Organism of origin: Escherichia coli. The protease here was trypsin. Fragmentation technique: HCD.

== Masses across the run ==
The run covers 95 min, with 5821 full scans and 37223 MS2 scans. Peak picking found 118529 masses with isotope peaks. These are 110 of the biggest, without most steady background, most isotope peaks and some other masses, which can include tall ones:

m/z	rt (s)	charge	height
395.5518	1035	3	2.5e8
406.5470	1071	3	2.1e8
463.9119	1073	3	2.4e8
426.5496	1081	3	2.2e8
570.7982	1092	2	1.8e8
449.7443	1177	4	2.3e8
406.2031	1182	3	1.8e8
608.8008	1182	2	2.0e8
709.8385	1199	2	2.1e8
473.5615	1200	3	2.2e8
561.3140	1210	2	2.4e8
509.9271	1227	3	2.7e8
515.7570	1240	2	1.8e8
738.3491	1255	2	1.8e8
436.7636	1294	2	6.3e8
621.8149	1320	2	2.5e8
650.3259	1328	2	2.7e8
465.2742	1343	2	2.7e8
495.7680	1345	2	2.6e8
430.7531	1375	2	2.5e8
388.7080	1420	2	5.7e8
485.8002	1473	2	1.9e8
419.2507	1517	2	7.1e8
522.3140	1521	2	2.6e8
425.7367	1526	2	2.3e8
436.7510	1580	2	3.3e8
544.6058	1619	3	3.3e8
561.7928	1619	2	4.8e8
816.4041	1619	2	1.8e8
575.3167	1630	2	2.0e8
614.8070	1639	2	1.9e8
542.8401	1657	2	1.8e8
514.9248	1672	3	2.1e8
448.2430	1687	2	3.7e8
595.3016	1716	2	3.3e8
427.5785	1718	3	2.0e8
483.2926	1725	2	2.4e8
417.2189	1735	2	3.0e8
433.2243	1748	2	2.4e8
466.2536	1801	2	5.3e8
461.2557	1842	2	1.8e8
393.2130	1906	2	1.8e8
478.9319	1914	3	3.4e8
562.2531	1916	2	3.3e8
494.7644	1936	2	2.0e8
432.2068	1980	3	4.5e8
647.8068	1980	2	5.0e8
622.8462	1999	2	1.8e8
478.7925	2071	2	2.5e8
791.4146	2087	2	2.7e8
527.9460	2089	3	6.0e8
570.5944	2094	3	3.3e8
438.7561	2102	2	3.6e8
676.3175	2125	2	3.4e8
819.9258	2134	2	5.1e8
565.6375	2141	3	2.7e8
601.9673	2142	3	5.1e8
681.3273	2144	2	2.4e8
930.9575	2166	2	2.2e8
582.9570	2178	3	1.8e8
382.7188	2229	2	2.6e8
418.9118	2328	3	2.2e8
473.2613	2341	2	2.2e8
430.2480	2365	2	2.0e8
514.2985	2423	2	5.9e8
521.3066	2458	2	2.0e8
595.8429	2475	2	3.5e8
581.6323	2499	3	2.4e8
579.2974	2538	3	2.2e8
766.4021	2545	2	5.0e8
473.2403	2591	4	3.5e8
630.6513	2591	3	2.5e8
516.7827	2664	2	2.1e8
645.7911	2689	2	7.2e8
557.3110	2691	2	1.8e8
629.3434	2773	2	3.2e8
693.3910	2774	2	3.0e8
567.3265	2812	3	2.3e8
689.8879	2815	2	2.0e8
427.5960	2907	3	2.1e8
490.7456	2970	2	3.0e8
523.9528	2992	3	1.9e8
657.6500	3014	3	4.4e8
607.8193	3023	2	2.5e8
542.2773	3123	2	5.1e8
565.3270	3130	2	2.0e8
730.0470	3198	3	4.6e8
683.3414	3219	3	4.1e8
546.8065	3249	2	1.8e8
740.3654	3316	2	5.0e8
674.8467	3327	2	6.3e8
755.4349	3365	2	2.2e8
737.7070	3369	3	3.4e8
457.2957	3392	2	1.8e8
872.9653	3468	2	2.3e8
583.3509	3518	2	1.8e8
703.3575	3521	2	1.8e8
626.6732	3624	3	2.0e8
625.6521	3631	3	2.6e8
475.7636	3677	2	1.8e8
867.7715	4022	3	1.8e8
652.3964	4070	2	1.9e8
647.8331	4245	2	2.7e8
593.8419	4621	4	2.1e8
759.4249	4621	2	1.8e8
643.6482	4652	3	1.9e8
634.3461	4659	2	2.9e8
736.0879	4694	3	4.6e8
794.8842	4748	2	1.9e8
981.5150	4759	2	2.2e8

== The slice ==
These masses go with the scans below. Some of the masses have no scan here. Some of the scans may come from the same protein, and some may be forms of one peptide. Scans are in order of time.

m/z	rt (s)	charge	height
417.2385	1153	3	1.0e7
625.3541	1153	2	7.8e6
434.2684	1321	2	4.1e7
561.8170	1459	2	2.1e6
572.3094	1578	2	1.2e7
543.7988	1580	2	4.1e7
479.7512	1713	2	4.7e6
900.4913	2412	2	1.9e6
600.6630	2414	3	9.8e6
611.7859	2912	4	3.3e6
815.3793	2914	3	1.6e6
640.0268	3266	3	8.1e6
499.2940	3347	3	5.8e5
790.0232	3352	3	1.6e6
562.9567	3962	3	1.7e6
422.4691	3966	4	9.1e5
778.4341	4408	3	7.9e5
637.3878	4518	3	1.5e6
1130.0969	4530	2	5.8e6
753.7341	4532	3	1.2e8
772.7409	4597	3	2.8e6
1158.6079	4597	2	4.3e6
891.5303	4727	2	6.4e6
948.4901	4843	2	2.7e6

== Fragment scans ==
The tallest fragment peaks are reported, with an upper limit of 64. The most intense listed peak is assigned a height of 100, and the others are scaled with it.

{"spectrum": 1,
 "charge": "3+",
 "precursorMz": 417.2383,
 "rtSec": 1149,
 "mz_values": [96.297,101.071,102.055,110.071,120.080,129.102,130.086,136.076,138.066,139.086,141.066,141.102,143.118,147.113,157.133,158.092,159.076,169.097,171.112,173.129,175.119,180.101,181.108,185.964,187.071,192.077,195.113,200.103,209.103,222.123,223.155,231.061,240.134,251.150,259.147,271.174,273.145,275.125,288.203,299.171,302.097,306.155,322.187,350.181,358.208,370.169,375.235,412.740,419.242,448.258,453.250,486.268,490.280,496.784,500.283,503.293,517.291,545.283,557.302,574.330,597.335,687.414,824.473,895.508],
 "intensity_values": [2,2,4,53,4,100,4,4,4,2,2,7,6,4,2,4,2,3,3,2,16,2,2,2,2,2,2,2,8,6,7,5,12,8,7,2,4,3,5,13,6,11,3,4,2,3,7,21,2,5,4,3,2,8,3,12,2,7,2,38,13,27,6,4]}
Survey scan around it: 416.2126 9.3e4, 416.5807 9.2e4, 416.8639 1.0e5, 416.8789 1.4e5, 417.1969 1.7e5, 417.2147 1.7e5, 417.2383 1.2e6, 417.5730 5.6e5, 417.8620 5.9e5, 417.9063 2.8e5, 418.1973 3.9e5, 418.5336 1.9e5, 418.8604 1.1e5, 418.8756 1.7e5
Peak identities: 175.119 [y1 +R]; 288.203 [y2 +I]; 375.235 [y3 +S]; 503.293 [y4 +Q]; 574.330 [y5 +A]; 687.414 [y6 +L]; 824.473 [y7 +H]; 412.740 [y7^2+]; 895.508 [y8 +A]; 448.258 [y8^2+]; 496.784 [y9^2+ +P]; 158.092 [y1-NH3]; 271.174 [y2-NH3]; 358.208 [y3-NH3]; 486.268 [y4-NH3]; 557.302 [y5-NH3]; 240.134 [b2-H2O]; 169.097 [b3-H2O^2+]; 545.283 [b5-H2O]; 273.145 [b5-H2O^2+]; 102.055 [a1]; 181.108 [internal-AH-CO]; 200.103 [internal-AQ]; 209.103 [internal-AH]; 223.155 [internal-HL-CO]; 251.150 [internal-HL]; 306.155 [internal-PAH]; 322.187 [internal-AHL]; 419.242 [internal-PAHL]; 101.071 [imm. Q]; 110.071 [imm. H]
Putative peptide: EKPAHLAQSIR [0.99]
Source protein: Putative glucose-6-phosphate 1-epimerase (yeaD, P39173)

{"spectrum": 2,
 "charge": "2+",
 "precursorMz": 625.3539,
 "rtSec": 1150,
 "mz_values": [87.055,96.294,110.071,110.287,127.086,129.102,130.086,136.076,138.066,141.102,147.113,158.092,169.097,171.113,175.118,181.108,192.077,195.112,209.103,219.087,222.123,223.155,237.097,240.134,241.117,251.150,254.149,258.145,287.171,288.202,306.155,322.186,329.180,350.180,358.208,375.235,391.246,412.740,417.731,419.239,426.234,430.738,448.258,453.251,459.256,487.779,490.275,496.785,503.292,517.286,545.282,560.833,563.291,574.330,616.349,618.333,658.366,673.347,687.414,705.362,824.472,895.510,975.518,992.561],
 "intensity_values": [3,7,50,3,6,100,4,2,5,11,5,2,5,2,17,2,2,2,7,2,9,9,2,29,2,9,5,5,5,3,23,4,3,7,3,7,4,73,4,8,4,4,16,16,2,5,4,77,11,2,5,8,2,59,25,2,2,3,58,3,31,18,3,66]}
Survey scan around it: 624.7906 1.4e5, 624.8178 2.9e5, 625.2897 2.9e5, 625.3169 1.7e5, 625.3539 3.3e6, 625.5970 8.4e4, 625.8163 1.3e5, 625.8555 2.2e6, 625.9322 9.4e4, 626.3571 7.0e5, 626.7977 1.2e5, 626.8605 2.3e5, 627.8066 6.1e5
Same neutral mass as scan 1, at another charge and at about the same time. Recurring here: that scan's y4, y5, y6, y7, y7^2+, y8, y8^2+ and y9^2+.
Peak identities: 175.118 [y1 +R]; 288.202 [y2 +I]; 375.235 [y3 +S]; 503.292 [y4 +Q]; 574.330 [y5 +A]; 687.414 [y6 +L]; 824.472 [y7 +H]; 412.740 [y7^2+]; 895.510 [y8 +A]; 448.258 [y8^2+]; 992.561 [y9 +P]; 496.785 [y9^2+]; 560.833 [y10^2+ +K]; 258.145 [b2 +EK]; 426.234 [b4 +PA]; 563.291 [b5 +H]; 158.092 [y1-NH3]; 358.208 [y3-NH3]; 487.779 [y9-H2O^2+]; 240.134 [b2-H2O]; 241.117 [b2-NH3]; 545.282 [b5-H2O]; 658.366 [b6-H2O]; 616.349 [prec-H2O^2+]; 141.102 [internal-PA-CO]; 169.097 [internal-PA]; 181.108 [internal-AH-CO]; 209.103 [internal-AH]; 223.155 [internal-HL-CO]; 251.150 [internal-HL]; 306.155 [internal-PAH]; 322.186 [internal-AHL]; 329.180 [internal-QSI]; 419.239 [internal-PAHL]; 490.275 [internal-PAHLA]; 618.333 [internal-PAHLAQ]; 110.071 [imm. H]
Putative peptide: EKPAHLAQSIR [0.99]
Source protein: Putative glucose-6-phosphate 1-epimerase (yeaD, P39173)

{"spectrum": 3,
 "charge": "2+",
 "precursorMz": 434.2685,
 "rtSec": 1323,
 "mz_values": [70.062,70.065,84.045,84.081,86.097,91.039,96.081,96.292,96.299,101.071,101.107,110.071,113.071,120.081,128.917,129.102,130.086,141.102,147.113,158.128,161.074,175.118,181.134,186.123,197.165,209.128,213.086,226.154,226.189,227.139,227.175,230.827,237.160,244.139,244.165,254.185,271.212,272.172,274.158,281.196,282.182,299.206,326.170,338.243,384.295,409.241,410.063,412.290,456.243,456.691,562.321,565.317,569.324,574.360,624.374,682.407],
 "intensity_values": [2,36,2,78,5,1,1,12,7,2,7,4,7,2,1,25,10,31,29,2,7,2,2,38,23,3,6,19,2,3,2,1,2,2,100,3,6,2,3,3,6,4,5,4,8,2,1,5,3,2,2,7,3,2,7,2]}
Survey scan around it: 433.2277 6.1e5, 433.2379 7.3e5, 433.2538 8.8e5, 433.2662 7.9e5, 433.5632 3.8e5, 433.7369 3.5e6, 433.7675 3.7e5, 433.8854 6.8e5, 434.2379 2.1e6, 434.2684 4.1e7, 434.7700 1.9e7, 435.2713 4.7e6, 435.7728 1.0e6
Peak identities: 147.113 [y1 +K]; 244.165 [y2 +P]; 456.243 [y4 +PD]; 569.324 [y5 +L]; 682.407 [y6 +I]; 186.123 [b1 +[+57.0215]-K]; 299.206 [b2 +I]; 412.290 [b3 +L]; 624.374 [b5 +PD]; 129.102 [y1-H2O]; 130.086 [y1-NH3]; 226.154 [y2-H2O]; 227.139 [y2-NH3]; 281.196 [b2-H2O]; 282.182 [b2-NH3]; 158.128 [a1]; 271.212 [a2]; 384.295 [a3]; 213.086 [internal-PD]; 227.175 [internal-IL]; 326.170 [internal-LPD]; 70.065 [imm. P]; 84.081 [imm. K-NH3]; 86.097 [imm. L/I]; 101.107 [imm. K]
Putative peptide: [+57.0215]-KILPDPK [0.55]; K[+57.0215]ILPDPK [0.35]
Source protein: Small ribosomal subunit protein uS7 (rpsG, P66607)

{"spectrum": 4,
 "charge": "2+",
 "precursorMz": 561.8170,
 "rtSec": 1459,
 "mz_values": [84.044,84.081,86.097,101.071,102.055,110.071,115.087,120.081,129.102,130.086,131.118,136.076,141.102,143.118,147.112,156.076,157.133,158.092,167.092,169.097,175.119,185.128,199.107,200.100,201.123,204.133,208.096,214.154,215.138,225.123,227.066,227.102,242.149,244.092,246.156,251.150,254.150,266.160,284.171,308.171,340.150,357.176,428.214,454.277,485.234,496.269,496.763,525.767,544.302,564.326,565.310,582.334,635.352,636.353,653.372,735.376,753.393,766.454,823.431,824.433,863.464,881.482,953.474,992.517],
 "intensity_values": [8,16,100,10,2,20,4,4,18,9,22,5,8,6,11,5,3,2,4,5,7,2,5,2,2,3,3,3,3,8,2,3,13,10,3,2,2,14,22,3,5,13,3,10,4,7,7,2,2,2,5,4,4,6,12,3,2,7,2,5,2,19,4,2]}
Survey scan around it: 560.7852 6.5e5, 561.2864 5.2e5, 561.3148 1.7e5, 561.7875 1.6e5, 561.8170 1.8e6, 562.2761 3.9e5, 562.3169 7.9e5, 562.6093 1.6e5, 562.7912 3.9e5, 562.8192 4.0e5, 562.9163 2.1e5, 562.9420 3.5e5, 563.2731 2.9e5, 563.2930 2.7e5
Peak identities: 147.112 [y1 +K]; 284.171 [y2 +H]; 454.277 [y4 +GI]; 582.334 [y5 +Q]; 653.372 [y6 +A]; 766.454 [y7 +L]; 881.482 [y8 +D]; 242.149 [b2 +IQ]; 357.176 [b3 +D]; 129.102 [y1-H2O]; 130.086 [y1-NH3]; 266.160 [y2-H2O]; 565.310 [y5-NH3]; 863.464 [y8-H2O]; 992.517 [y9-NH3]; 496.269 [y9-H2O^2+]; 496.763 [y9-NH3^2+]; 225.123 [b2-NH3]; 340.150 [b3-NH3]; 214.154 [a2]; 157.133 [internal-LA-CO]; 185.128 [internal-LA]; 200.100 [internal-AQ]; 244.092 [internal-QD]; 251.150 [internal-IH]; 308.171 [internal-GIH]; 428.214 [internal-QDLA]; 84.044 [imm. Q-NH3]; 84.081 [imm. K-NH3]; 86.097 [imm. L/I]; 101.071 [imm. Q]; 110.071 [imm. H]
Putative peptide: IQDLAQGIHK [0.99]
Source protein: Constitutive lysine decarboxylase (ldcC, P52095)

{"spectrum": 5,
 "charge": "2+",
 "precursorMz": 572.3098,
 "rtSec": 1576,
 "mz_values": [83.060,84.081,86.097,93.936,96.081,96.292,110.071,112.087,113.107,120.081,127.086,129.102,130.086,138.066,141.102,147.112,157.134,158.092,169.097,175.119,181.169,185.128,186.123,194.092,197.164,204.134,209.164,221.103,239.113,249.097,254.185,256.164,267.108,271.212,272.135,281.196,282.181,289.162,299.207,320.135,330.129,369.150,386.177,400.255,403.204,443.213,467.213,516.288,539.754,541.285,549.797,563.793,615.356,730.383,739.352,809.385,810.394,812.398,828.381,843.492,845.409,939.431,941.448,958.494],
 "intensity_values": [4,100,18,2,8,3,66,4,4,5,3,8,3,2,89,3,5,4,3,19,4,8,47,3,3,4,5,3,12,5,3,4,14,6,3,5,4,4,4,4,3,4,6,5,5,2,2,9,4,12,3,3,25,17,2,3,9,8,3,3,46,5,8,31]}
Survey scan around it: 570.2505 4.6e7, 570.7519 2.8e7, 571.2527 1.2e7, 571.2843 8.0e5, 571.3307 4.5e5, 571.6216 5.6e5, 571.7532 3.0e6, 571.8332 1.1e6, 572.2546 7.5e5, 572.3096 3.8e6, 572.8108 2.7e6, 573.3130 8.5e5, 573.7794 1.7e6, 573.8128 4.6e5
Peak identities: 175.119 [y1 +R]; 289.162 [y2 +N]; 403.204 [y3 +N]; 516.288 [y4 +L]; 615.356 [y5 +V]; 730.383 [y6 +D]; 845.409 [y7 +D]; 958.494 [y8 +L]; 186.123 [b1 +[+57.0215]-K]; 299.207 [b2 +L]; 158.092 [y1-NH3]; 272.135 [y2-NH3]; 386.177 [y3-NH3]; 828.381 [y7-NH3]; 281.196 [b2-H2O]; 282.181 [b2-NH3]; 271.212 [a2]; 563.793 [prec-NH3^2+]; 330.129 [internal-DDV]; 443.213 [internal-LDDV]; 84.081 [imm. K-NH3]; 86.097 [imm. L/I]; 112.087 [imm. R-NH3]
Putative peptide: [+57.0215]-KLDDVLNNR [0.70]; K[+57.0215]LDDVLNNR [0.20]
Source protein: Aerobic C4-dicarboxylate transport protein (dctA, P0A830)

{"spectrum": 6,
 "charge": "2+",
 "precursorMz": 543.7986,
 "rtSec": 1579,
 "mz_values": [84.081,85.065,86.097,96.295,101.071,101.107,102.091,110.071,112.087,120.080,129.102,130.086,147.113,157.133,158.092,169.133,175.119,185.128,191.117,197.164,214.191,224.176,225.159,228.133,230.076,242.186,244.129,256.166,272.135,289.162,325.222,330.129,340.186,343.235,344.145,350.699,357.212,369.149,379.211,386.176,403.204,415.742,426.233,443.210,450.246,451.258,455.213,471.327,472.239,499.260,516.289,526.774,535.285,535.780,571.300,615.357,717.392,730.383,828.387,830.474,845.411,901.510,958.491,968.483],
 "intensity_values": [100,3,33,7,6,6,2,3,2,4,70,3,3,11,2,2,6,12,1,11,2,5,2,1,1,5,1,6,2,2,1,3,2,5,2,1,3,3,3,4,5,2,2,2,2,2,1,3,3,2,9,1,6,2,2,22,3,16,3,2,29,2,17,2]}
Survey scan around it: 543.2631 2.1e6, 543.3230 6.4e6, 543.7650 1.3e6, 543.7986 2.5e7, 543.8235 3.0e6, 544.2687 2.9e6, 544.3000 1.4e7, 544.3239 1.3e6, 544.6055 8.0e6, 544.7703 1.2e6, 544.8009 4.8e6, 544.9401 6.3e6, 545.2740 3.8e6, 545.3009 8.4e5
Peak identities: 175.119 [y1 +R]; 289.162 [y2 +N]; 403.204 [y3 +N]; 516.289 [y4 +L]; 615.357 [y5 +V]; 730.383 [y6 +D]; 845.411 [y7 +D]; 958.491 [y8 +L]; 242.186 [b2 +KL]; 357.212 [b3 +D]; 472.239 [b4 +D]; 158.092 [y1-NH3]; 272.135 [y2-NH3]; 386.176 [y3-NH3]; 499.260 [y4-NH3]; 828.387 [y7-NH3]; 224.176 [b2-H2O]; 225.159 [b2-NH3]; 340.186 [b3-NH3]; 455.213 [b4-NH3]; 101.107 [a1]; 214.191 [a2]; 535.285 [prec-NH3^2+]; 330.129 [internal-DDV]; 344.145 [internal-LDD]; 443.210 [internal-LDDV]; 84.081 [imm. K-NH3]; 86.097 [imm. L/I]; 112.087 [imm. R-NH3]
Putative peptide: KLDDVLNNR [0.99]
Source protein: Aerobic C4-dicarboxylate transport protein (dctA, P0A830)

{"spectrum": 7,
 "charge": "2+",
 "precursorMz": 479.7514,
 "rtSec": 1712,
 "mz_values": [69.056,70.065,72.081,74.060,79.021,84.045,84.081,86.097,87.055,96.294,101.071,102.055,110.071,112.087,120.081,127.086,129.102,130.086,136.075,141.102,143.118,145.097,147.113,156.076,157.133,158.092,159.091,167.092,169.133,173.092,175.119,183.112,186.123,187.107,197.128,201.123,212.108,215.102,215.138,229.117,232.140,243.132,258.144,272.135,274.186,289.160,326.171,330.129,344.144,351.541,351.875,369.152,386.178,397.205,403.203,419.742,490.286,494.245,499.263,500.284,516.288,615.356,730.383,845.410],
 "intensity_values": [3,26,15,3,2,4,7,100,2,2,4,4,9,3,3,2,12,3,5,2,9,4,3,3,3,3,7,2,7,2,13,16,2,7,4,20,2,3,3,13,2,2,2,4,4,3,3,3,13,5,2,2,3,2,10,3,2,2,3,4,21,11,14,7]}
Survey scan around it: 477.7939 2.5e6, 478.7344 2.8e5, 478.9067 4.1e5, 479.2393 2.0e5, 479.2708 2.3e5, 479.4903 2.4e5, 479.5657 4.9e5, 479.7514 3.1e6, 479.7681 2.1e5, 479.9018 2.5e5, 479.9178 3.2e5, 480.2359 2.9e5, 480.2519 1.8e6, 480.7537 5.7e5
Against scan 6, the neutral mass is about 128.09 Da lighter. Shared peaks include scan 6's y1, y2, y3, y4, y5, y6 and y7. Moved by the same mass: scan 6's b3 to 229.117 (b2 here), b4 to 344.144 (b3 here).
Peak identities: 175.119 [y1 +R]; 289.160 [y2 +N]; 403.203 [y3 +N]; 516.288 [y4 +L]; 615.356 [y5 +V]; 730.383 [y6 +D]; 845.410 [y7 +D]; 229.117 [b2 +LD]; 344.144 [b3 +D]; 158.092 [y1-NH3]; 272.135 [y2-NH3]; 386.178 [y3-NH3]; 499.263 [y4-NH3]; 201.123 [a2]; 187.107 [internal-DV-CO]; 215.102 [internal-DV]; 330.129 [internal-DDV]; 72.081 [imm. V]; 86.097 [imm. L/I]; 87.055 [imm. N]; 112.087 [imm. R-NH3]
Putative peptide: LDDVLNNR [0.99]
Source protein: Aerobic C4-dicarboxylate transport protein (dctA, P0A830)

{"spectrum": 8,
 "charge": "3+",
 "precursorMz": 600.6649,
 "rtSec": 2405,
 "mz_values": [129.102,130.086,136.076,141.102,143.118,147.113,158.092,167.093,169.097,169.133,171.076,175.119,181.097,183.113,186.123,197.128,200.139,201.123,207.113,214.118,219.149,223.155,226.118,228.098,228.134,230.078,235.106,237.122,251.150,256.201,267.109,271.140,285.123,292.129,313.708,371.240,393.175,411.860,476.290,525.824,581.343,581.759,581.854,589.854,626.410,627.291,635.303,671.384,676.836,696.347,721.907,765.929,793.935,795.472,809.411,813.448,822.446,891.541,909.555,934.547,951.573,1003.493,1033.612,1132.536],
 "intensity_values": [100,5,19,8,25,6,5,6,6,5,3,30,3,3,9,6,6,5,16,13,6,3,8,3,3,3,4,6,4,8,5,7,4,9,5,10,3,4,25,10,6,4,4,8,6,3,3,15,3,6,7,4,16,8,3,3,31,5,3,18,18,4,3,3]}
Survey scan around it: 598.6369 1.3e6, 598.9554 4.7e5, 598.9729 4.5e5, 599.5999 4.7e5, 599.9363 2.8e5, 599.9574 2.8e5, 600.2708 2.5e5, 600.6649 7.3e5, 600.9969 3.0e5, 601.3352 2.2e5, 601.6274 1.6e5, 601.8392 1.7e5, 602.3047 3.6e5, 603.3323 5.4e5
Peak identities: 175.119 [y1 +R]; 371.240 [y3 +PV]; 186.123 [y3^2+]; 626.410 [y5 +VR]; 313.708 [y5^2+]; 951.573 [y8 +PVE]; 476.290 [y8^2+]; 525.824 [y9^2+ +V]; 589.854 [y10^2+ +Q]; 671.384 [y11^2+ +Y]; 721.907 [y12^2+ +T]; 793.935 [y14^2+ +GS]; 822.446 [y15^2+ +G]; 214.118 [b2 +[+57.0215]-VG]; 271.140 [b3 +G]; 158.092 [y1-NH3]; 934.547 [y8-NH3]; 1033.612 [y9-NH3]; 581.343 [y10-NH3^2+]; 129.102 [a1]; 169.133 [internal-VP-CO]; 197.128 [internal-VP]; 200.139 [internal-QV-CO]; 228.134 [internal-QV]; 292.129 [internal-YQ]; 393.175 [internal-TYQ]; 136.076 [imm. Y]
Putative peptide: [+57.0215]-VGGSTYQVPVEVRPVR [0.85]
Source protein: Small ribosomal subunit protein uS7 (rpsG, P66607)

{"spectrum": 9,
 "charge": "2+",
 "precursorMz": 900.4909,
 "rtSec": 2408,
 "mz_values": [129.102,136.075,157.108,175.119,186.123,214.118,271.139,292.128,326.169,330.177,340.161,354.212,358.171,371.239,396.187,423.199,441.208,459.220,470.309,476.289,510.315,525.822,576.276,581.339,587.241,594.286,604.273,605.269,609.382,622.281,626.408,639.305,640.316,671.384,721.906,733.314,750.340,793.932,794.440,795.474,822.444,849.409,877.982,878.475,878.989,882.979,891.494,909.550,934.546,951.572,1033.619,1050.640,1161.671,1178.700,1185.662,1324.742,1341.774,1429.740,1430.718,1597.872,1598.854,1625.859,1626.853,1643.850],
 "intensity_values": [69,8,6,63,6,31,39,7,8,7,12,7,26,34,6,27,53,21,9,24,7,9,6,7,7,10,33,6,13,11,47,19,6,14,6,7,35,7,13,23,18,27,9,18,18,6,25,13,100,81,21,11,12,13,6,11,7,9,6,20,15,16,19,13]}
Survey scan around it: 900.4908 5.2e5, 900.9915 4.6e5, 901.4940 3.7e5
The same neutral mass as scan 8, in a different charge state and at about the same time. The peaks in common include that scan's y5, y8, y8^2+, y9^2+, y11^2+, y12^2+, y14^2+ and y15^2+.
Peak identities: 175.119 [y1 +R]; 371.239 [y3 +PV]; 626.408 [y5 +VR]; 951.572 [y8 +PVE]; 476.289 [y8^2+]; 1050.640 [y9 +V]; 525.822 [y9^2+]; 1178.700 [y10 +Q]; 671.384 [y11^2+ +Y]; 721.906 [y12^2+ +T]; 793.932 [y14^2+ +GS]; 822.444 [y15^2+ +G]; 214.118 [b2 +[+57.0215]-VG]; 271.139 [b3 +G]; 358.171 [b4 +S]; 459.220 [b5 +T]; 622.281 [b6 +Y]; 750.340 [b7 +Q]; 849.409 [b8 +V]; 1429.740 [b13]; 1625.859 [b15 +PV]; 157.108 [y1-H2O]; 354.212 [y3-NH3]; 510.315 [y4-NH3]; 609.382 [y5-NH3]; 934.546 [y8-NH3]; 1033.619 [y9-NH3]; 1161.671 [y10-NH3]; 581.339 [y10-NH3^2+]; 1324.742 [y11-NH3]; 1626.853 [y15-NH3]; 340.161 [b4-H2O]; 441.208 [b5-H2O]; 604.273 [b6-H2O]; 733.314 [b7-NH3]; 129.102 [a1]; 186.123 [a2]; 330.177 [a4]; 594.286 [a6]; 1597.872 [a15]; 292.128 [internal-YQ]; 326.169 [internal-PVE]; 136.075 [imm. Y]; 794.440 [y14^2+ isotope]
Putative peptide: [+57.0215]-VGGSTYQVPVEVRPVR [0.85]
Source protein: Small ribosomal subunit protein uS7 (rpsG, P66607)

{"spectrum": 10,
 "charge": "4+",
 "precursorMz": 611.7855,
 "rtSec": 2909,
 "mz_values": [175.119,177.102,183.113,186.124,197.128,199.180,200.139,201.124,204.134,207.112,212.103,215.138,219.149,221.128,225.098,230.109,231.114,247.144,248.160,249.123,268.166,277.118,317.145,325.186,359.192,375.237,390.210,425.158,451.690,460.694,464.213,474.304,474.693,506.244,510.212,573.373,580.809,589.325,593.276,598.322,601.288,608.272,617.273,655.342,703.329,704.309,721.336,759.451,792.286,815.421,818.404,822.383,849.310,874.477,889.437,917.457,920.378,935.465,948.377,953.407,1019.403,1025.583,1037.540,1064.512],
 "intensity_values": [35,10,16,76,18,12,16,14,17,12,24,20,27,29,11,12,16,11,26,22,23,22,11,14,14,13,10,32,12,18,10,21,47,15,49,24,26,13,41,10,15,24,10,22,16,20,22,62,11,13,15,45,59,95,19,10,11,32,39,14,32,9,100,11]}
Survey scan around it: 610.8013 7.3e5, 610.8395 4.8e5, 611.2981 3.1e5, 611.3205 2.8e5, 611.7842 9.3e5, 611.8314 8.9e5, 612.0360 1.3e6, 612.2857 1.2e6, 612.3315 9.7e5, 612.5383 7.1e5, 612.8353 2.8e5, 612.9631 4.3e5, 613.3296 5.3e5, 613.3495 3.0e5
Peak identities: 248.160 [y2 +TK]; 506.244 [y4 +EE]; 593.276 [y5 +S]; 721.336 [y6 +Q]; 822.383 [y7 +T]; 935.465 [y8 +L]; 1064.512 [y9 +E]; 225.098 [b2 +SH]; 792.286 [b7]; 849.310 [b8 +G]; 425.158 [b8^2+]; 948.377 [b9 +V]; 474.693 [b9^2+]; 510.212 [b10^2+ +A]; 617.273 [b12^2+ +LT]; 359.192 [y3-H2O]; 703.329 [y6-H2O]; 704.309 [y6-NH3]; 917.457 [y8-H2O]; 818.404 [y15-NH3^2+]; 608.272 [b12-H2O^2+]; 920.378 [a9]; 317.145 [internal-TQS]
Putative peptide: SHHEDADGVALTFELTQSEETK [0.99]
Source protein: Putative glucose-6-phosphate 1-epimerase (yeaD, P39173)

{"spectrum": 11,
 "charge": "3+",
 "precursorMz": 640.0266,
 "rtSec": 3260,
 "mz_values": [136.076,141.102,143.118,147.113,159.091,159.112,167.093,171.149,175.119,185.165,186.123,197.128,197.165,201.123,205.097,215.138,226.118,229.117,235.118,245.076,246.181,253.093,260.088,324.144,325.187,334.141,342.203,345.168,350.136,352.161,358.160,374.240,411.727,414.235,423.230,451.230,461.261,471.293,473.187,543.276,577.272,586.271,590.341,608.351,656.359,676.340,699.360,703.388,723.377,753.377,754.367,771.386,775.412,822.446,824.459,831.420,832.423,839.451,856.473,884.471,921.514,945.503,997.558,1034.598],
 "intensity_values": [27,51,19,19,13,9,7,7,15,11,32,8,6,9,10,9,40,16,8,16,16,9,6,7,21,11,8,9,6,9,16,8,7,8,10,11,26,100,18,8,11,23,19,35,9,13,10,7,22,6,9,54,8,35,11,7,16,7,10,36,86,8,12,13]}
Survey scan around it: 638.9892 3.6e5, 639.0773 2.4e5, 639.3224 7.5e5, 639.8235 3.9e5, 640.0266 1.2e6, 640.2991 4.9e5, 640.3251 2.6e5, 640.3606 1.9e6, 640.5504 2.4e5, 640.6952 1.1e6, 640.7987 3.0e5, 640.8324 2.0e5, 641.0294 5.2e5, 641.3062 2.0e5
Peak identities: 147.113 [y1 +K]; 246.181 [y2 +V]; 374.240 [y3 +Q]; 471.293 [y4 +P]; 608.351 [y5 +H]; 723.377 [y6 +D]; 822.446 [y7 +V]; 411.727 [y7^2+]; 921.514 [y8 +V]; 461.261 [y8^2+]; 1034.598 [y9 +I]; 186.123 [b1 +[+57.0215]-K]; 414.235 [b3 +LD]; 543.276 [b4 +E]; 656.359 [b5 +L]; 771.386 [b6 +D]; 884.471 [b7 +L]; 997.558 [b8 +I]; 141.102 [b2-H2O^2+]; 753.377 [b6-H2O]; 754.367 [b6-NH3]; 856.473 [a7]; 201.123 [internal-LD-CO]; 226.118 [internal-PQ]; 229.117 [internal-LD]; 235.118 [internal-HP]; 245.076 [internal-DE]; 253.093 [internal-DH]; 325.187 [internal-PQV]; 342.203 [internal-LDL]; 352.161 [internal-VDH]; 358.160 [internal-LDE]; 451.230 [internal-VVDH]; 473.187 [internal-DELD]
Putative peptide: [+57.0215]-KLDELDLIVVDHPQVK [0.80]; K[+57.0215]LDELDLIVVDHPQVK [0.10]
Source protein: Putative glucose-6-phosphate 1-epimerase (yeaD, P39173)

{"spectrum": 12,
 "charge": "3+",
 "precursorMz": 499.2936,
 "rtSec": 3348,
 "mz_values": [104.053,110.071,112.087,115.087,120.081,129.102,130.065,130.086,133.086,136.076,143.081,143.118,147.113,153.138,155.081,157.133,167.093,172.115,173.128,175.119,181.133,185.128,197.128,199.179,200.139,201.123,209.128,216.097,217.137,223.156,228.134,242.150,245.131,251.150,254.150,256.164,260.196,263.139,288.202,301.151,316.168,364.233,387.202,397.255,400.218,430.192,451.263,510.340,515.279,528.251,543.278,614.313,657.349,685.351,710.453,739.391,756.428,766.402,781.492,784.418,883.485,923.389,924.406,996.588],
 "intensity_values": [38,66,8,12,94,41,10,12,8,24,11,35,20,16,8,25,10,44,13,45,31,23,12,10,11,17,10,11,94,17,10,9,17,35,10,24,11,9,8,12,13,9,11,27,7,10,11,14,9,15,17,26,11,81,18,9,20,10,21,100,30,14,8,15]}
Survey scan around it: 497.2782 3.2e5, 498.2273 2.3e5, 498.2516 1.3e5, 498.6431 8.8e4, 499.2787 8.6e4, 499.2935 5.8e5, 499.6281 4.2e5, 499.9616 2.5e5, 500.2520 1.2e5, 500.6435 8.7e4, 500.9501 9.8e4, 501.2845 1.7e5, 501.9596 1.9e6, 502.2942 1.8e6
Peak identities: 147.113 [y1 +K]; 260.196 [y2 +I]; 397.255 [y3 +H]; 510.340 [y4 +I]; 710.453 [y6 +SL]; 781.492 [y7 +A]; 996.588 [y9 +SQ]; 245.131 [b2 +ML]; 316.168 [b3 +A]; 387.202 [b4 +A]; 129.102 [y1-H2O]; 130.086 [y1-NH3]; 217.137 [a2]; 256.164 [internal-LAA]; 364.233 [internal-LIH]; 400.218 [internal-ALSQ]; 451.263 [internal-SLIH]; 104.053 [imm. M]; 110.071 [imm. H]
Putative peptide: MLAALSQASLIHIK [0.99]
Source protein: Constitutive lysine decarboxylase (ldcC, P52095)

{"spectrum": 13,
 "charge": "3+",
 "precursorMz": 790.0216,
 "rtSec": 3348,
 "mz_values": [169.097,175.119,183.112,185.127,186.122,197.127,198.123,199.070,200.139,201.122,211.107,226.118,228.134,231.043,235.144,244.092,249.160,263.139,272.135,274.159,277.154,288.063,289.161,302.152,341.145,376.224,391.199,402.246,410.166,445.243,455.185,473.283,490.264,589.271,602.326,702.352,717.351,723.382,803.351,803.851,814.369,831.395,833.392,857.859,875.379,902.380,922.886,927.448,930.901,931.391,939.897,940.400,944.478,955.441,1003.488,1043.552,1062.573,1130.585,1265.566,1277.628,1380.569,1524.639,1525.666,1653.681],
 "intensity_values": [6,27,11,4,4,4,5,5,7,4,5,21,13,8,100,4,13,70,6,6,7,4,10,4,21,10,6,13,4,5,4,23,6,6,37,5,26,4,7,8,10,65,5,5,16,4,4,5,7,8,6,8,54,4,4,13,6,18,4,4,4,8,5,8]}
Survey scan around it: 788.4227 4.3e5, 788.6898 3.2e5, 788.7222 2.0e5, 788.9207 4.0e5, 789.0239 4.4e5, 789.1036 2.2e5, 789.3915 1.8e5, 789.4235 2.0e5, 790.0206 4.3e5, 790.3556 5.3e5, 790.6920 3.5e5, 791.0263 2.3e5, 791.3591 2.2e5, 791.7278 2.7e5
Peak identities: 175.119 [y1 +R]; 289.161 [y2 +N]; 402.246 [y3 +L]; 473.283 [y4 +A]; 602.326 [y5 +E]; 717.351 [y6 +D]; 831.395 [y7 +N]; 944.478 [y8 +I]; 1043.552 [y9 +V]; 1130.585 [y10 +S]; 1653.681 [y12 +DC[+305.0682]]; 939.897 [y14^2+ +PQ]; 263.139 [b2 +VY]; 376.224 [b3 +L]; 490.264 [b4 +N]; 272.135 [y2-NH3]; 814.369 [y7-NH3]; 927.448 [y8-NH3]; 930.901 [y14-H2O^2+]; 931.391 [y14-NH3^2+]; 235.144 [a2]; 185.127 [internal-AL]; 198.123 [internal-PQ-CO]; 200.139 [internal-LN-CO]; 226.118 [internal-PQ]; 228.134 [internal-LN]; 244.092 [internal-QD]; 249.160 [internal-YL-CO]; 277.154 [internal-YL]; 341.145 [internal-PQD]; 391.199 [internal-YLN]; 455.185 [internal-NPQD]; 940.400 [y14^2+ isotope]
Putative peptide: VYLNPQDC[+305.0682]SVINDEALNR [0.85]
Source protein: Putative glucose-6-phosphate 1-epimerase (yeaD, P39173)

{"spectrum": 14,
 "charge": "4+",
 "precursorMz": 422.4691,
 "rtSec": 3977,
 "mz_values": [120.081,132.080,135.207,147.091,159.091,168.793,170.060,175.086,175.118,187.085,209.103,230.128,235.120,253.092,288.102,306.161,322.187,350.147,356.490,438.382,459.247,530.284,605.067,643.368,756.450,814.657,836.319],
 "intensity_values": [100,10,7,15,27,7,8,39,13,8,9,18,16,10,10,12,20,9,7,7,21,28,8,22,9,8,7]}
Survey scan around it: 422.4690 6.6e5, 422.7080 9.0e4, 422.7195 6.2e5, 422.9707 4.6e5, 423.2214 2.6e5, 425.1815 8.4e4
Peak identities: 175.118 [y1 +R]; 322.187 [y2 +F]; 459.247 [y3 +H]; 230.128 [y3^2+]; 530.284 [y4 +A]; 643.368 [y5 +L]; 756.450 [y6 +L]; 306.161 [a2]; 209.103 [internal-AH]; 235.120 [internal-PH]; 253.092 [internal-HD]; 350.147 [internal-PHD]; 120.081 [imm. F]; 159.091 [imm. W]
Putative peptide: FWPHDFTLLAHFR [0.99]
Source protein: Putative glucose-6-phosphate 1-epimerase (yeaD, P39173)

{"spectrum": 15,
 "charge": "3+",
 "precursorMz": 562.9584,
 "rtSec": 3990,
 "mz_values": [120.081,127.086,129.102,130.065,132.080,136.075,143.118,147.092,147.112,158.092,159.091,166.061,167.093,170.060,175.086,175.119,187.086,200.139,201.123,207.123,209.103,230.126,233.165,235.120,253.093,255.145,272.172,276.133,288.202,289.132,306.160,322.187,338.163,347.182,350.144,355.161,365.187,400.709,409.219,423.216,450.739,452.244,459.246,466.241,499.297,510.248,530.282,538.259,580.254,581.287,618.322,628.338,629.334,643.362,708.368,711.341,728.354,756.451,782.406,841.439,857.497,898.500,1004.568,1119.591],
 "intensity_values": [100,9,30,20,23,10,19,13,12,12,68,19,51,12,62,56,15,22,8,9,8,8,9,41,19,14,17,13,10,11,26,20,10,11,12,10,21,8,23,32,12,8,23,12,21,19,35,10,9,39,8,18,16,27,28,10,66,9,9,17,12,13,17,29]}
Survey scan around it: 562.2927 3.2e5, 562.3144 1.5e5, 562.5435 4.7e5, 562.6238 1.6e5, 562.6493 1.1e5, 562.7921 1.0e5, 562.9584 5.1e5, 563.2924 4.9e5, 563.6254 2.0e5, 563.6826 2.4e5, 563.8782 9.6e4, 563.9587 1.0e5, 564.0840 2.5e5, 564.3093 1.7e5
Same neutral mass as scan 14, at another charge and at about the same time. Recurring here: scan 14's y1, y2, y3, y3^2+, y4, y5 and y6.
Peak identities: 175.119 [y1 +R]; 322.187 [y2 +F]; 459.246 [y3 +H]; 230.126 [y3^2+]; 530.282 [y4 +A]; 643.362 [y5 +L]; 756.451 [y6 +L]; 857.497 [y7 +T]; 1004.568 [y8 +F]; 1119.591 [y9 +D]; 158.092 [y1-NH3]; 306.160 [a2]; 350.144 [internal-PHD]; 711.341 [internal-PHDFTL]; 120.081 [imm. F]; 159.091 [imm. W]
Putative peptide: FWPHDFTLLAHFR [0.98]
Source protein: Putative glucose-6-phosphate 1-epimerase (yeaD, P39173)

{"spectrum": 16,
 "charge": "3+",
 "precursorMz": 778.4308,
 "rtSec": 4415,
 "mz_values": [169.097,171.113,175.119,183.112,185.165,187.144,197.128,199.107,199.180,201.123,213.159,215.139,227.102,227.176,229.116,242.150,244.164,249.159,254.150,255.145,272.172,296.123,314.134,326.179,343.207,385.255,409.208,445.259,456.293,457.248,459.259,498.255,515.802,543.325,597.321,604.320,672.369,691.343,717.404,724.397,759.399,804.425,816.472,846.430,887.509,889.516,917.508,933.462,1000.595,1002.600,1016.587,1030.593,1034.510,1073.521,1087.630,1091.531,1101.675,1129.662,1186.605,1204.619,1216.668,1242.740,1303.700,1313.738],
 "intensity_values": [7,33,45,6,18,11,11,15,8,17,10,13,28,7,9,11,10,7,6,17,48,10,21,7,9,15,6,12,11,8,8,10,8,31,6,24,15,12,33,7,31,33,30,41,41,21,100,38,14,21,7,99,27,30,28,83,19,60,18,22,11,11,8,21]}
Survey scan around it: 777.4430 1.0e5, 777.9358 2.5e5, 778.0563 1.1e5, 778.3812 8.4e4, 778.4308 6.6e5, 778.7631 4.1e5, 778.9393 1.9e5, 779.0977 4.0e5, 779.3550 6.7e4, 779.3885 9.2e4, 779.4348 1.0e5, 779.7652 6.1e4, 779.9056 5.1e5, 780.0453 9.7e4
Peak identities: 175.119 [y1 +R]; 272.172 [y2 +P]; 385.255 [y3 +L]; 456.293 [y4 +A]; 543.325 [y5 +S]; 672.369 [y6 +E]; 759.399 [y7 +S]; 846.430 [y8 +S]; 933.462 [y9 +S]; 1034.510 [y10 +T]; 1091.531 [y11 +G]; 1204.619 [y12 +L]; 691.343 [b5]; 804.425 [b6 +L]; 917.508 [b7 +L]; 459.259 [b7^2+]; 1030.593 [b8 +I]; 515.802 [b8^2+]; 1129.662 [b9 +V]; 1242.740 [b10 +L]; 255.145 [y2-NH3]; 1073.521 [y11-H2O]; 1186.605 [y12-H2O]; 249.159 [a2]; 889.516 [a7]; 1002.600 [a8]; 171.113 [internal-LG]; 185.165 [internal-IV-CO]; 199.180 [internal-LL-CO]; 213.159 [internal-IV]; 227.176 [internal-LL]
Putative peptide: YIREELLIVLGTSSSESALPR [0.99]
Source protein: Aerobic C4-dicarboxylate transport protein (dctA, P0A830)

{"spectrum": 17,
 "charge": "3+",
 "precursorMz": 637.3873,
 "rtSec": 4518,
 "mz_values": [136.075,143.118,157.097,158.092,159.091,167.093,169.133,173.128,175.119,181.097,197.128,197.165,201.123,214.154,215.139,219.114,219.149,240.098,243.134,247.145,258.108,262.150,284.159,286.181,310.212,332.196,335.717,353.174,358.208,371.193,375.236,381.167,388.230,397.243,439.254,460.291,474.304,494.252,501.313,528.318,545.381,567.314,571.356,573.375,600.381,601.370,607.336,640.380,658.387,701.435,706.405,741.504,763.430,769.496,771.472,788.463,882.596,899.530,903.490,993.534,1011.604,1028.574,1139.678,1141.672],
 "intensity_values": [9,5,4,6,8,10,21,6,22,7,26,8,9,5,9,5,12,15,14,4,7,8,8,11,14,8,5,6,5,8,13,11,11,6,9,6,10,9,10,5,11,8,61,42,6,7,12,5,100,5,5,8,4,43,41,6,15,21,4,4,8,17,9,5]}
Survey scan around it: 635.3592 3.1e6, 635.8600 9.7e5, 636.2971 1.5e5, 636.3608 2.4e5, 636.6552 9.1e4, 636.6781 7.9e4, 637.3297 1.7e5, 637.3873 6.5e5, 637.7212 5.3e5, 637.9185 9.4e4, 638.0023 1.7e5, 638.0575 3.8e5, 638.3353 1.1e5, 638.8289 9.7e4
Peak identities: 175.119 [y1 +R]; 262.150 [y2 +S]; 375.236 [y3 +L]; 474.304 [y4 +V]; 571.356 [y5 +P]; 286.181 [y5^2+]; 658.387 [y6 +S]; 771.472 [y7 +I]; 899.530 [y8 +Q]; 1028.574 [y9 +E]; 460.291 [b4]; 573.375 [b5 +L]; 335.717 [b6^2+ +P]; 769.496 [b7 +V]; 1139.678 [b10 +IEQ]; 158.092 [y1-NH3]; 358.208 [y3-NH3]; 640.380 [y6-H2O]; 545.381 [a5]; 741.504 [a7]; 169.133 [internal-PV-CO]; 173.128 [internal-IS-CO]; 197.128 [internal-PV]; 201.123 [internal-IS]; 215.139 [internal-IE-CO]; 219.114 [internal-FA]; 240.098 [internal-EQ-H2O]; 243.134 [internal-IE]; 258.108 [internal-EQ]; 284.159 [internal-SPV]; 310.212 [internal-LPV]; 332.196 [internal-IFA]; 371.193 [internal-IEQ]; 397.243 [internal-ISPV]; 439.254 [internal-PVIE]; 567.314 [internal-PVIEQ]
Putative peptide: KIFALPVIEQISPVLSR [0.99]
Source protein: Putative glucose-6-phosphate 1-epimerase (yeaD, P39173)

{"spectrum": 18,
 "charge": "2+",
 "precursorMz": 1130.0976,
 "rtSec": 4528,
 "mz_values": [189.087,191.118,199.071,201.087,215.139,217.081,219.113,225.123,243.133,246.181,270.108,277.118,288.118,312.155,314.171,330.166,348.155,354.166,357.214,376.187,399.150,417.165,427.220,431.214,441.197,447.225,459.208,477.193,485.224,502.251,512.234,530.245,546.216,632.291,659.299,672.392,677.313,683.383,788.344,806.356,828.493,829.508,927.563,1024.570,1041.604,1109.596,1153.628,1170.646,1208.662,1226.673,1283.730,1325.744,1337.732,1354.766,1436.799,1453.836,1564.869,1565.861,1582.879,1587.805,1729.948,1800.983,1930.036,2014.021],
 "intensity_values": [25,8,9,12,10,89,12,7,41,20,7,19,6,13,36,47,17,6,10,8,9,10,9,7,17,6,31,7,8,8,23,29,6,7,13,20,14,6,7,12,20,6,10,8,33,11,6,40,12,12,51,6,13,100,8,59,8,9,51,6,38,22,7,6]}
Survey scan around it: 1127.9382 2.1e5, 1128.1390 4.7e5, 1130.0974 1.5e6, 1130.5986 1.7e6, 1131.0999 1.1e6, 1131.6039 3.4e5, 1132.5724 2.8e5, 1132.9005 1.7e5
Peak identities: 246.181 [y2 +VK]; 672.392 [y6]; 828.493 [y7 +R]; 927.563 [y8 +V]; 1041.604 [y9 +N]; 1170.646 [y10 +E]; 1283.730 [y11 +L]; 1354.766 [y12 +A]; 1453.836 [y13 +V]; 1582.879 [y14 +E]; 1729.948 [y15 +F]; 1800.983 [y16 +A]; 1930.036 [y17 +E]; 217.081 [b2 +SE]; 330.166 [b3 +L]; 459.208 [b4 +E]; 530.245 [b5 +A]; 677.313 [b6 +F]; 806.356 [b7 +E]; 1587.805 [b14]; 2014.021 [b18]; 357.214 [y3-H2O]; 1024.570 [y9-NH3]; 1153.628 [y10-NH3]; 1337.732 [y12-NH3]; 1436.799 [y13-NH3]; 1564.869 [y14-H2O]; 1565.861 [y14-NH3]; 199.071 [b2-H2O]; 312.155 [b3-H2O]; 441.197 [b4-H2O]; 512.234 [b5-H2O]; 659.299 [b6-H2O]; 788.344 [b7-H2O]; 189.087 [a2]; 431.214 [a4]; 502.251 [a5]; 191.118 [internal-AF-CO]; 201.087 [internal-EA]; 215.139 [internal-EL-CO]; 219.113 [internal-AF]; 225.123 [internal-EL-H2O]; 243.133 [internal-EL]; 277.118 [internal-FE]; 314.171 [internal-LEA]; 348.155 [internal-EAF]; 376.187 [internal-FEV]; 427.220 [internal-PTVE]; 447.225 [internal-AFEV]
Putative peptide: SELEAFEVALENVRPTVEVK [0.99]
Source protein: Small ribosomal subunit protein uS7 (rpsG, P66607)

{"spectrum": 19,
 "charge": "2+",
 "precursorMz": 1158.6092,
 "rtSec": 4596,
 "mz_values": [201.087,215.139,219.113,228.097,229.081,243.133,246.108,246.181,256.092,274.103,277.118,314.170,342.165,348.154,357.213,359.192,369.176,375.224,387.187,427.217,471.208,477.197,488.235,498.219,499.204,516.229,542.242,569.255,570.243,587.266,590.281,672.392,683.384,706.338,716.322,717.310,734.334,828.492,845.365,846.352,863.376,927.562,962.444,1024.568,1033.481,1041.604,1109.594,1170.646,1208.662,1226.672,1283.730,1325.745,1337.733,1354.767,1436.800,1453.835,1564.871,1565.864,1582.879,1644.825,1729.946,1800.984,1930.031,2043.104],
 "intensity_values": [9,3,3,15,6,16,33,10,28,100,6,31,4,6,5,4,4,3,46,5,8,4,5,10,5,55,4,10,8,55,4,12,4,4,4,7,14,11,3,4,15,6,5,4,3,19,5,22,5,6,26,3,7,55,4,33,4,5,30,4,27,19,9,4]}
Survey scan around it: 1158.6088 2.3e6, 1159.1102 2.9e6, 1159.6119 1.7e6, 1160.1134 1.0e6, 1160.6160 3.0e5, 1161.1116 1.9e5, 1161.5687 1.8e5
Compared with scan 18, the neutral mass is about 57.02 Da heavier. Shared peaks include scan 18's y10, y11, y12, y13, y14, y15, y16 and y17. Moved by the same mass: scan 18's b2 to 274.103, b3 to 387.187, b4 to 516.229, b5 to 587.266, b6 to 734.334.
Peak identities: 246.181 [y2 +VK]; 375.224 [y3 +E]; 672.392 [y6 +PTV]; 828.492 [y7 +R]; 927.562 [y8 +V]; 1041.604 [y9 +N]; 1170.646 [y10 +E]; 1283.730 [y11 +L]; 1354.767 [y12 +A]; 1453.835 [y13 +V]; 1582.879 [y14 +E]; 1729.946 [y15 +F]; 1800.984 [y16 +A]; 1930.031 [y17 +E]; 2043.104 [y18 +L]; 274.103 [b2 +[+57.0215]-SE]; 387.187 [b3 +L]; 516.229 [b4 +E]; 587.266 [b5 +A]; 734.334 [b6 +F]; 863.376 [b7 +E]; 962.444 [b8 +V]; 1033.481 [b9 +A]; 1644.825 [b14]; 357.213 [y3-H2O]; 1024.568 [y9-NH3]; 1337.733 [y12-NH3]; 1436.800 [y13-NH3]; 1564.871 [y14-H2O]; 1565.864 [y14-NH3]; 256.092 [b2-H2O]; 369.176 [b3-H2O]; 498.219 [b4-H2O]; 569.255 [b5-H2O]; 716.322 [b6-H2O]; 845.365 [b7-H2O]; 246.108 [a2]; 359.192 [a3]; 488.235 [a4]; 706.338 [a6]; 201.087 [internal-EA]; 215.139 [internal-EL-CO]; 219.113 [internal-AF]; 243.133 [internal-EL]; 277.118 [internal-FE]; 314.170 [internal-LEA]; 348.154 [internal-EAF]; 427.217 [internal-PTVE]; 477.197 [internal-EAFE]
Putative peptide: [+57.0215]-SELEAFEVALENVRPTVEVK [0.70]
Source protein: Small ribosomal subunit protein uS7 (rpsG, P66607), if the peptide is right

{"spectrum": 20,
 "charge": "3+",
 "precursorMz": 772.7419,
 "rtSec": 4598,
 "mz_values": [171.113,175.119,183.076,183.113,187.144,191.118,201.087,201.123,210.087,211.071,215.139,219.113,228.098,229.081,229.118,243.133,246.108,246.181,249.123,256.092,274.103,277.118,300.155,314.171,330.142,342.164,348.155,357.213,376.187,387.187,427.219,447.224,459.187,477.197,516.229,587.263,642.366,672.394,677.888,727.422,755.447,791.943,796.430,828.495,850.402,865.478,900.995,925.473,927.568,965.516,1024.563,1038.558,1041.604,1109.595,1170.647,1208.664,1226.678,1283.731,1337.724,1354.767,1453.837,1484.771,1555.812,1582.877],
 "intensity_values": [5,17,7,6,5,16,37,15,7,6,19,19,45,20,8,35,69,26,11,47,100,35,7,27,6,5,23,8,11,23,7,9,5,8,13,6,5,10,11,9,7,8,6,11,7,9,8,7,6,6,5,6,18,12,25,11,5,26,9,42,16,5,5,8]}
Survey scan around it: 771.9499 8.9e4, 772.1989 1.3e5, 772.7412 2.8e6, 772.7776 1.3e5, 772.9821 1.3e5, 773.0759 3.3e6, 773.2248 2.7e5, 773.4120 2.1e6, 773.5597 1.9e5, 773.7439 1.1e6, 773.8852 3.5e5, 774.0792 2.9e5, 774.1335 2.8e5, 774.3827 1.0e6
Relative to scan 18, this peptide measures about 57.02 Da heavier. Recurring here: that scan's y7, y8, y9, y10, y11, y12, y13 and y14. Moved by the same mass: scan 18's b2 to 274.103, b3 to 387.187, b4 to 516.229, b5 to 587.263.
Peak identities: 246.181 [y2 +VK]; 672.394 [y6]; 828.495 [y7 +R]; 927.568 [y8 +V]; 1041.604 [y9 +N]; 1170.647 [y10 +E]; 1283.731 [y11 +L]; 642.366 [y11^2+]; 1354.767 [y12 +A]; 677.888 [y12^2+]; 1453.837 [y13 +V]; 727.422 [y13^2+]; 1582.877 [y14 +E]; 791.943 [y14^2+]; 865.478 [y15^2+ +F]; 900.995 [y16^2+ +A]; 965.516 [y17^2+ +E]; 274.103 [b2 +[+57.0215]-SE]; 387.187 [b3 +L]; 516.229 [b4 +E]; 587.263 [b5 +A]; 357.213 [y3-H2O]; 256.092 [b2-H2O]; 246.108 [a2]; 171.113 [internal-VA]; 183.076 [internal-EA-H2O]; 183.113 [internal-TV-H2O]; 191.118 [internal-AF-CO]; 201.087 [internal-EA]; 201.123 [internal-TV]; 215.139 [internal-EL-CO]; 219.113 [internal-AF]; 229.118 [internal-EV]; 243.133 [internal-EL]; 249.123 [internal-FE-CO]; 277.118 [internal-FE]; 300.155 [internal-EVA]; 314.171 [internal-LEA]; 330.142 [internal-EAF-H2O]; 348.155 [internal-EAF]; 376.187 [internal-FEV]; 427.219 [internal-PTVE]; 447.224 [internal-AFEV]; 477.197 [internal-EAFE]
Putative peptide: [+57.0215]-SELEAFEVALENVRPTVEVK [0.75]
Source protein: Small ribosomal subunit protein uS7 (rpsG, P66607), if the peptide is right

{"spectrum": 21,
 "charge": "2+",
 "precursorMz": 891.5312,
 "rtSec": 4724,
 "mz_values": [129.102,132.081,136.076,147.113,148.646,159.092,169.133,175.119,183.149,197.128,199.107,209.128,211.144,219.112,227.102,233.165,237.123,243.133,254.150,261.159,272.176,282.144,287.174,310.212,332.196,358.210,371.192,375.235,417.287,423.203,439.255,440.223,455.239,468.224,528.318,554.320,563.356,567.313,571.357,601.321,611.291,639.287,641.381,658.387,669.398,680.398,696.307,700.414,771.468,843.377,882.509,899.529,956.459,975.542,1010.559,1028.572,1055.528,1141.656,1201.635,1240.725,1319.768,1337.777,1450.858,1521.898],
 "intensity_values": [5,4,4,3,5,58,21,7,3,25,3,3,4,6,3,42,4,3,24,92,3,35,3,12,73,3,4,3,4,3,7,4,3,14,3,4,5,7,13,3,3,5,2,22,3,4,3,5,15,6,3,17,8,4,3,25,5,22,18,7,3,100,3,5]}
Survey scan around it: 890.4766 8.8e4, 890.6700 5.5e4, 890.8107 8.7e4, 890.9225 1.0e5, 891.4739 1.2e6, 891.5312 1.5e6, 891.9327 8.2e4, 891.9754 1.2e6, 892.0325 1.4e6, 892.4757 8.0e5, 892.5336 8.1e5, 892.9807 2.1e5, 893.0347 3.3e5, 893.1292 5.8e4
Compared with scan 17, the neutral mass is about 128.09 Da lighter. Shared peaks include that scan's y1, y3, y5, y6, y7, y8 and y9. Moved by the same mass: scan 17's b4 to 332.196 (b3 here).
Peak identities: 175.119 [y1 +R]; 375.235 [y3 +LS]; 571.357 [y5 +PV]; 658.387 [y6 +S]; 771.468 [y7 +I]; 899.529 [y8 +Q]; 1028.572 [y9 +E]; 1141.656 [y10 +I]; 1240.725 [y11 +V]; 1337.777 [y12 +P]; 669.398 [y12^2+]; 1450.858 [y13 +L]; 1521.898 [y14 +A]; 261.159 [b2 +IF]; 332.196 [b3 +A]; 358.210 [y3-NH3]; 1010.559 [y9-H2O]; 1319.768 [y12-H2O]; 233.165 [a2]; 169.133 [internal-PV-CO]; 183.149 [internal-LP-CO]; 197.128 [internal-PV]; 211.144 [internal-LP]; 219.112 [internal-FA]; 243.133 [internal-IE]; 310.212 [internal-LPV]; 371.192 [internal-IEQ]; 439.255 [internal-PVIE]; 567.313 [internal-PVIEQ]; 680.398 [internal-PVIEQI]
Putative peptide: IFALPVIEQISPVLSR [0.99]
Source protein: Putative glucose-6-phosphate 1-epimerase (yeaD, P39173)

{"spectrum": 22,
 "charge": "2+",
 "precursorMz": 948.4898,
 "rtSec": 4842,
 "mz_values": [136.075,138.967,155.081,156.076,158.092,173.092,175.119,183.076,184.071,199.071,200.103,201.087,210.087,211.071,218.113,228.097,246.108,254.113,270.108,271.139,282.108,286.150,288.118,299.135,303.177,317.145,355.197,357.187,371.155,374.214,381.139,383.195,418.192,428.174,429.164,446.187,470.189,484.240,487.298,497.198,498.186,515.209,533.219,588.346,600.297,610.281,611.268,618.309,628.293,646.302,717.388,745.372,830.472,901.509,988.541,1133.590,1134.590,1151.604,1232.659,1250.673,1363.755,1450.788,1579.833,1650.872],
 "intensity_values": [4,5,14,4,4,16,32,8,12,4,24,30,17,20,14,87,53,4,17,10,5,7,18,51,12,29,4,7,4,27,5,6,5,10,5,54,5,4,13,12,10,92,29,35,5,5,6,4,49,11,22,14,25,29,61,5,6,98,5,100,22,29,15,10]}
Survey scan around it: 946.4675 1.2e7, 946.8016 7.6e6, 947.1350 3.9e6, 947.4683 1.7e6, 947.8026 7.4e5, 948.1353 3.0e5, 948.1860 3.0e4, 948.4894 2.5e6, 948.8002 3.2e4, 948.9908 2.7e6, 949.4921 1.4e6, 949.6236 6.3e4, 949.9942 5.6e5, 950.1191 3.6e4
Peak identities: 175.119 [y1 +R]; 303.177 [y2 +Q]; 374.214 [y3 +A]; 487.298 [y4 +L]; 588.346 [y5 +T]; 717.388 [y6 +E]; 830.472 [y7 +L]; 901.509 [y8 +A]; 988.541 [y9 +S]; 1151.604 [y10 +Y]; 1250.673 [y11 +V]; 1363.755 [y12 +I]; 1450.788 [y13 +S]; 1579.833 [y14 +E]; 1650.872 [y15 +A]; 246.108 [b2 +[+57.0215]-ST]; 317.145 [b3 +A]; 446.187 [b4 +E]; 533.219 [b5 +S]; 646.302 [b6 +I]; 745.372 [b7 +V]; 158.092 [y1-NH3]; 286.150 [y2-NH3]; 357.187 [y3-NH3]; 1133.590 [y10-H2O]; 1232.659 [y11-H2O]; 228.097 [b2-H2O]; 299.135 [b3-H2O]; 428.174 [b4-H2O]; 515.209 [b5-H2O]; 628.293 [b6-H2O]; 218.113 [a2]; 418.192 [a4]; 618.309 [a6]; 155.081 [internal-TA-H2O]; 173.092 [internal-TA]; 183.076 [internal-AE-H2O]; 200.103 [internal-AQ]; 201.087 [internal-AE]; 270.108 [internal-AES-H2O]; 288.118 [internal-AES]; 136.075 [imm. Y]; 1134.590 [y10-H2O isotope]
Putative peptide: [+57.0215]-STAESIVYSALETLAQR [0.70]
Source protein: Small ribosomal subunit protein uS7 (rpsG, P66607), if the peptide is right

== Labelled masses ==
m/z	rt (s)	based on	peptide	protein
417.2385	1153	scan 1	EKPAHLAQSIR	yeaD
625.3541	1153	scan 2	EKPAHLAQSIR	yeaD
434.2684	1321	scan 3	[+57.0215]-KILPDPK (site uncertain)	rpsG
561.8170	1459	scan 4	IQDLAQGIHK	ldcC
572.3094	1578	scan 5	[+57.0215]-KLDDVLNNR (site uncertain)	dctA
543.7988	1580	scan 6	KLDDVLNNR	dctA
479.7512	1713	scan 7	LDDVLNNR	dctA
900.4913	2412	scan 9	[+57.0215]-VGGSTYQVPVEVRPVR	rpsG
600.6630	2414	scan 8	[+57.0215]-VGGSTYQVPVEVRPVR	rpsG
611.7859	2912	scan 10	SHHEDADGVALTFELTQSEETK	yeaD
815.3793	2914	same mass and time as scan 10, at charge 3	SHHEDADGVALTFELTQSEETK	yeaD
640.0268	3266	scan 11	[+57.0215]-KLDELDLIVVDHPQVK (site uncertain)	yeaD
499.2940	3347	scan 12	MLAALSQASLIHIK	ldcC
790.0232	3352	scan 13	VYLNPQDC[+305.0682]SVINDEALNR	yeaD
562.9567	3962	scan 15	FWPHDFTLLAHFR	yeaD
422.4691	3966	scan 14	FWPHDFTLLAHFR	yeaD
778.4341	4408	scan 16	YIREELLIVLGTSSSESALPR	dctA
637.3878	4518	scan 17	KIFALPVIEQISPVLSR	yeaD
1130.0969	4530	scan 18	SELEAFEVALENVRPTVEVK	rpsG
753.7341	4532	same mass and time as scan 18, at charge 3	SELEAFEVALENVRPTVEVK	rpsG
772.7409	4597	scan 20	[+57.0215]-SELEAFEVALENVRPTVEVK (uncertain)	rpsG, if the peptide is right
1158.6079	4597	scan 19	[+57.0215]-SELEAFEVALENVRPTVEVK (uncertain)	rpsG, if the peptide is right
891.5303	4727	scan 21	IFALPVIEQISPVLSR	yeaD
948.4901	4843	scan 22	[+57.0215]-STAESIVYSALETLAQR (uncertain)	rpsG, if the peptide is right

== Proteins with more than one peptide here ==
- Scans 1, 2, 10, 11, 13, 14, 15, 17 and 21: 7 peptides of Putative glucose-6-phosphate 1-epimerase (yeaD, P39173). These scans cover residues 4-20, 22-37, 107-128, 130-142, 210-227 and 280-290 of its 294 residues.
- Scans 3, 8, 9 and 18: 3 peptides of Small ribosomal subunit protein uS7 (rpsG, P66607). These scans cover residues 11-17, 57-76 and 80-95 of its 156 residues. Scans 19, 20 and 22 may belong here too.
- Scans 4 and 12: 2 peptides of Constitutive lysine decarboxylase (ldcC, P52095). These scans cover residues 368-381 and 586-595 of its 713 residues.
- Scans 5, 6, 7 and 16: 3 peptides of Aerobic C4-dicarboxylate transport protein (dctA, P0A830). These scans cover residues 255-275 and 409-417 of its 428 residues.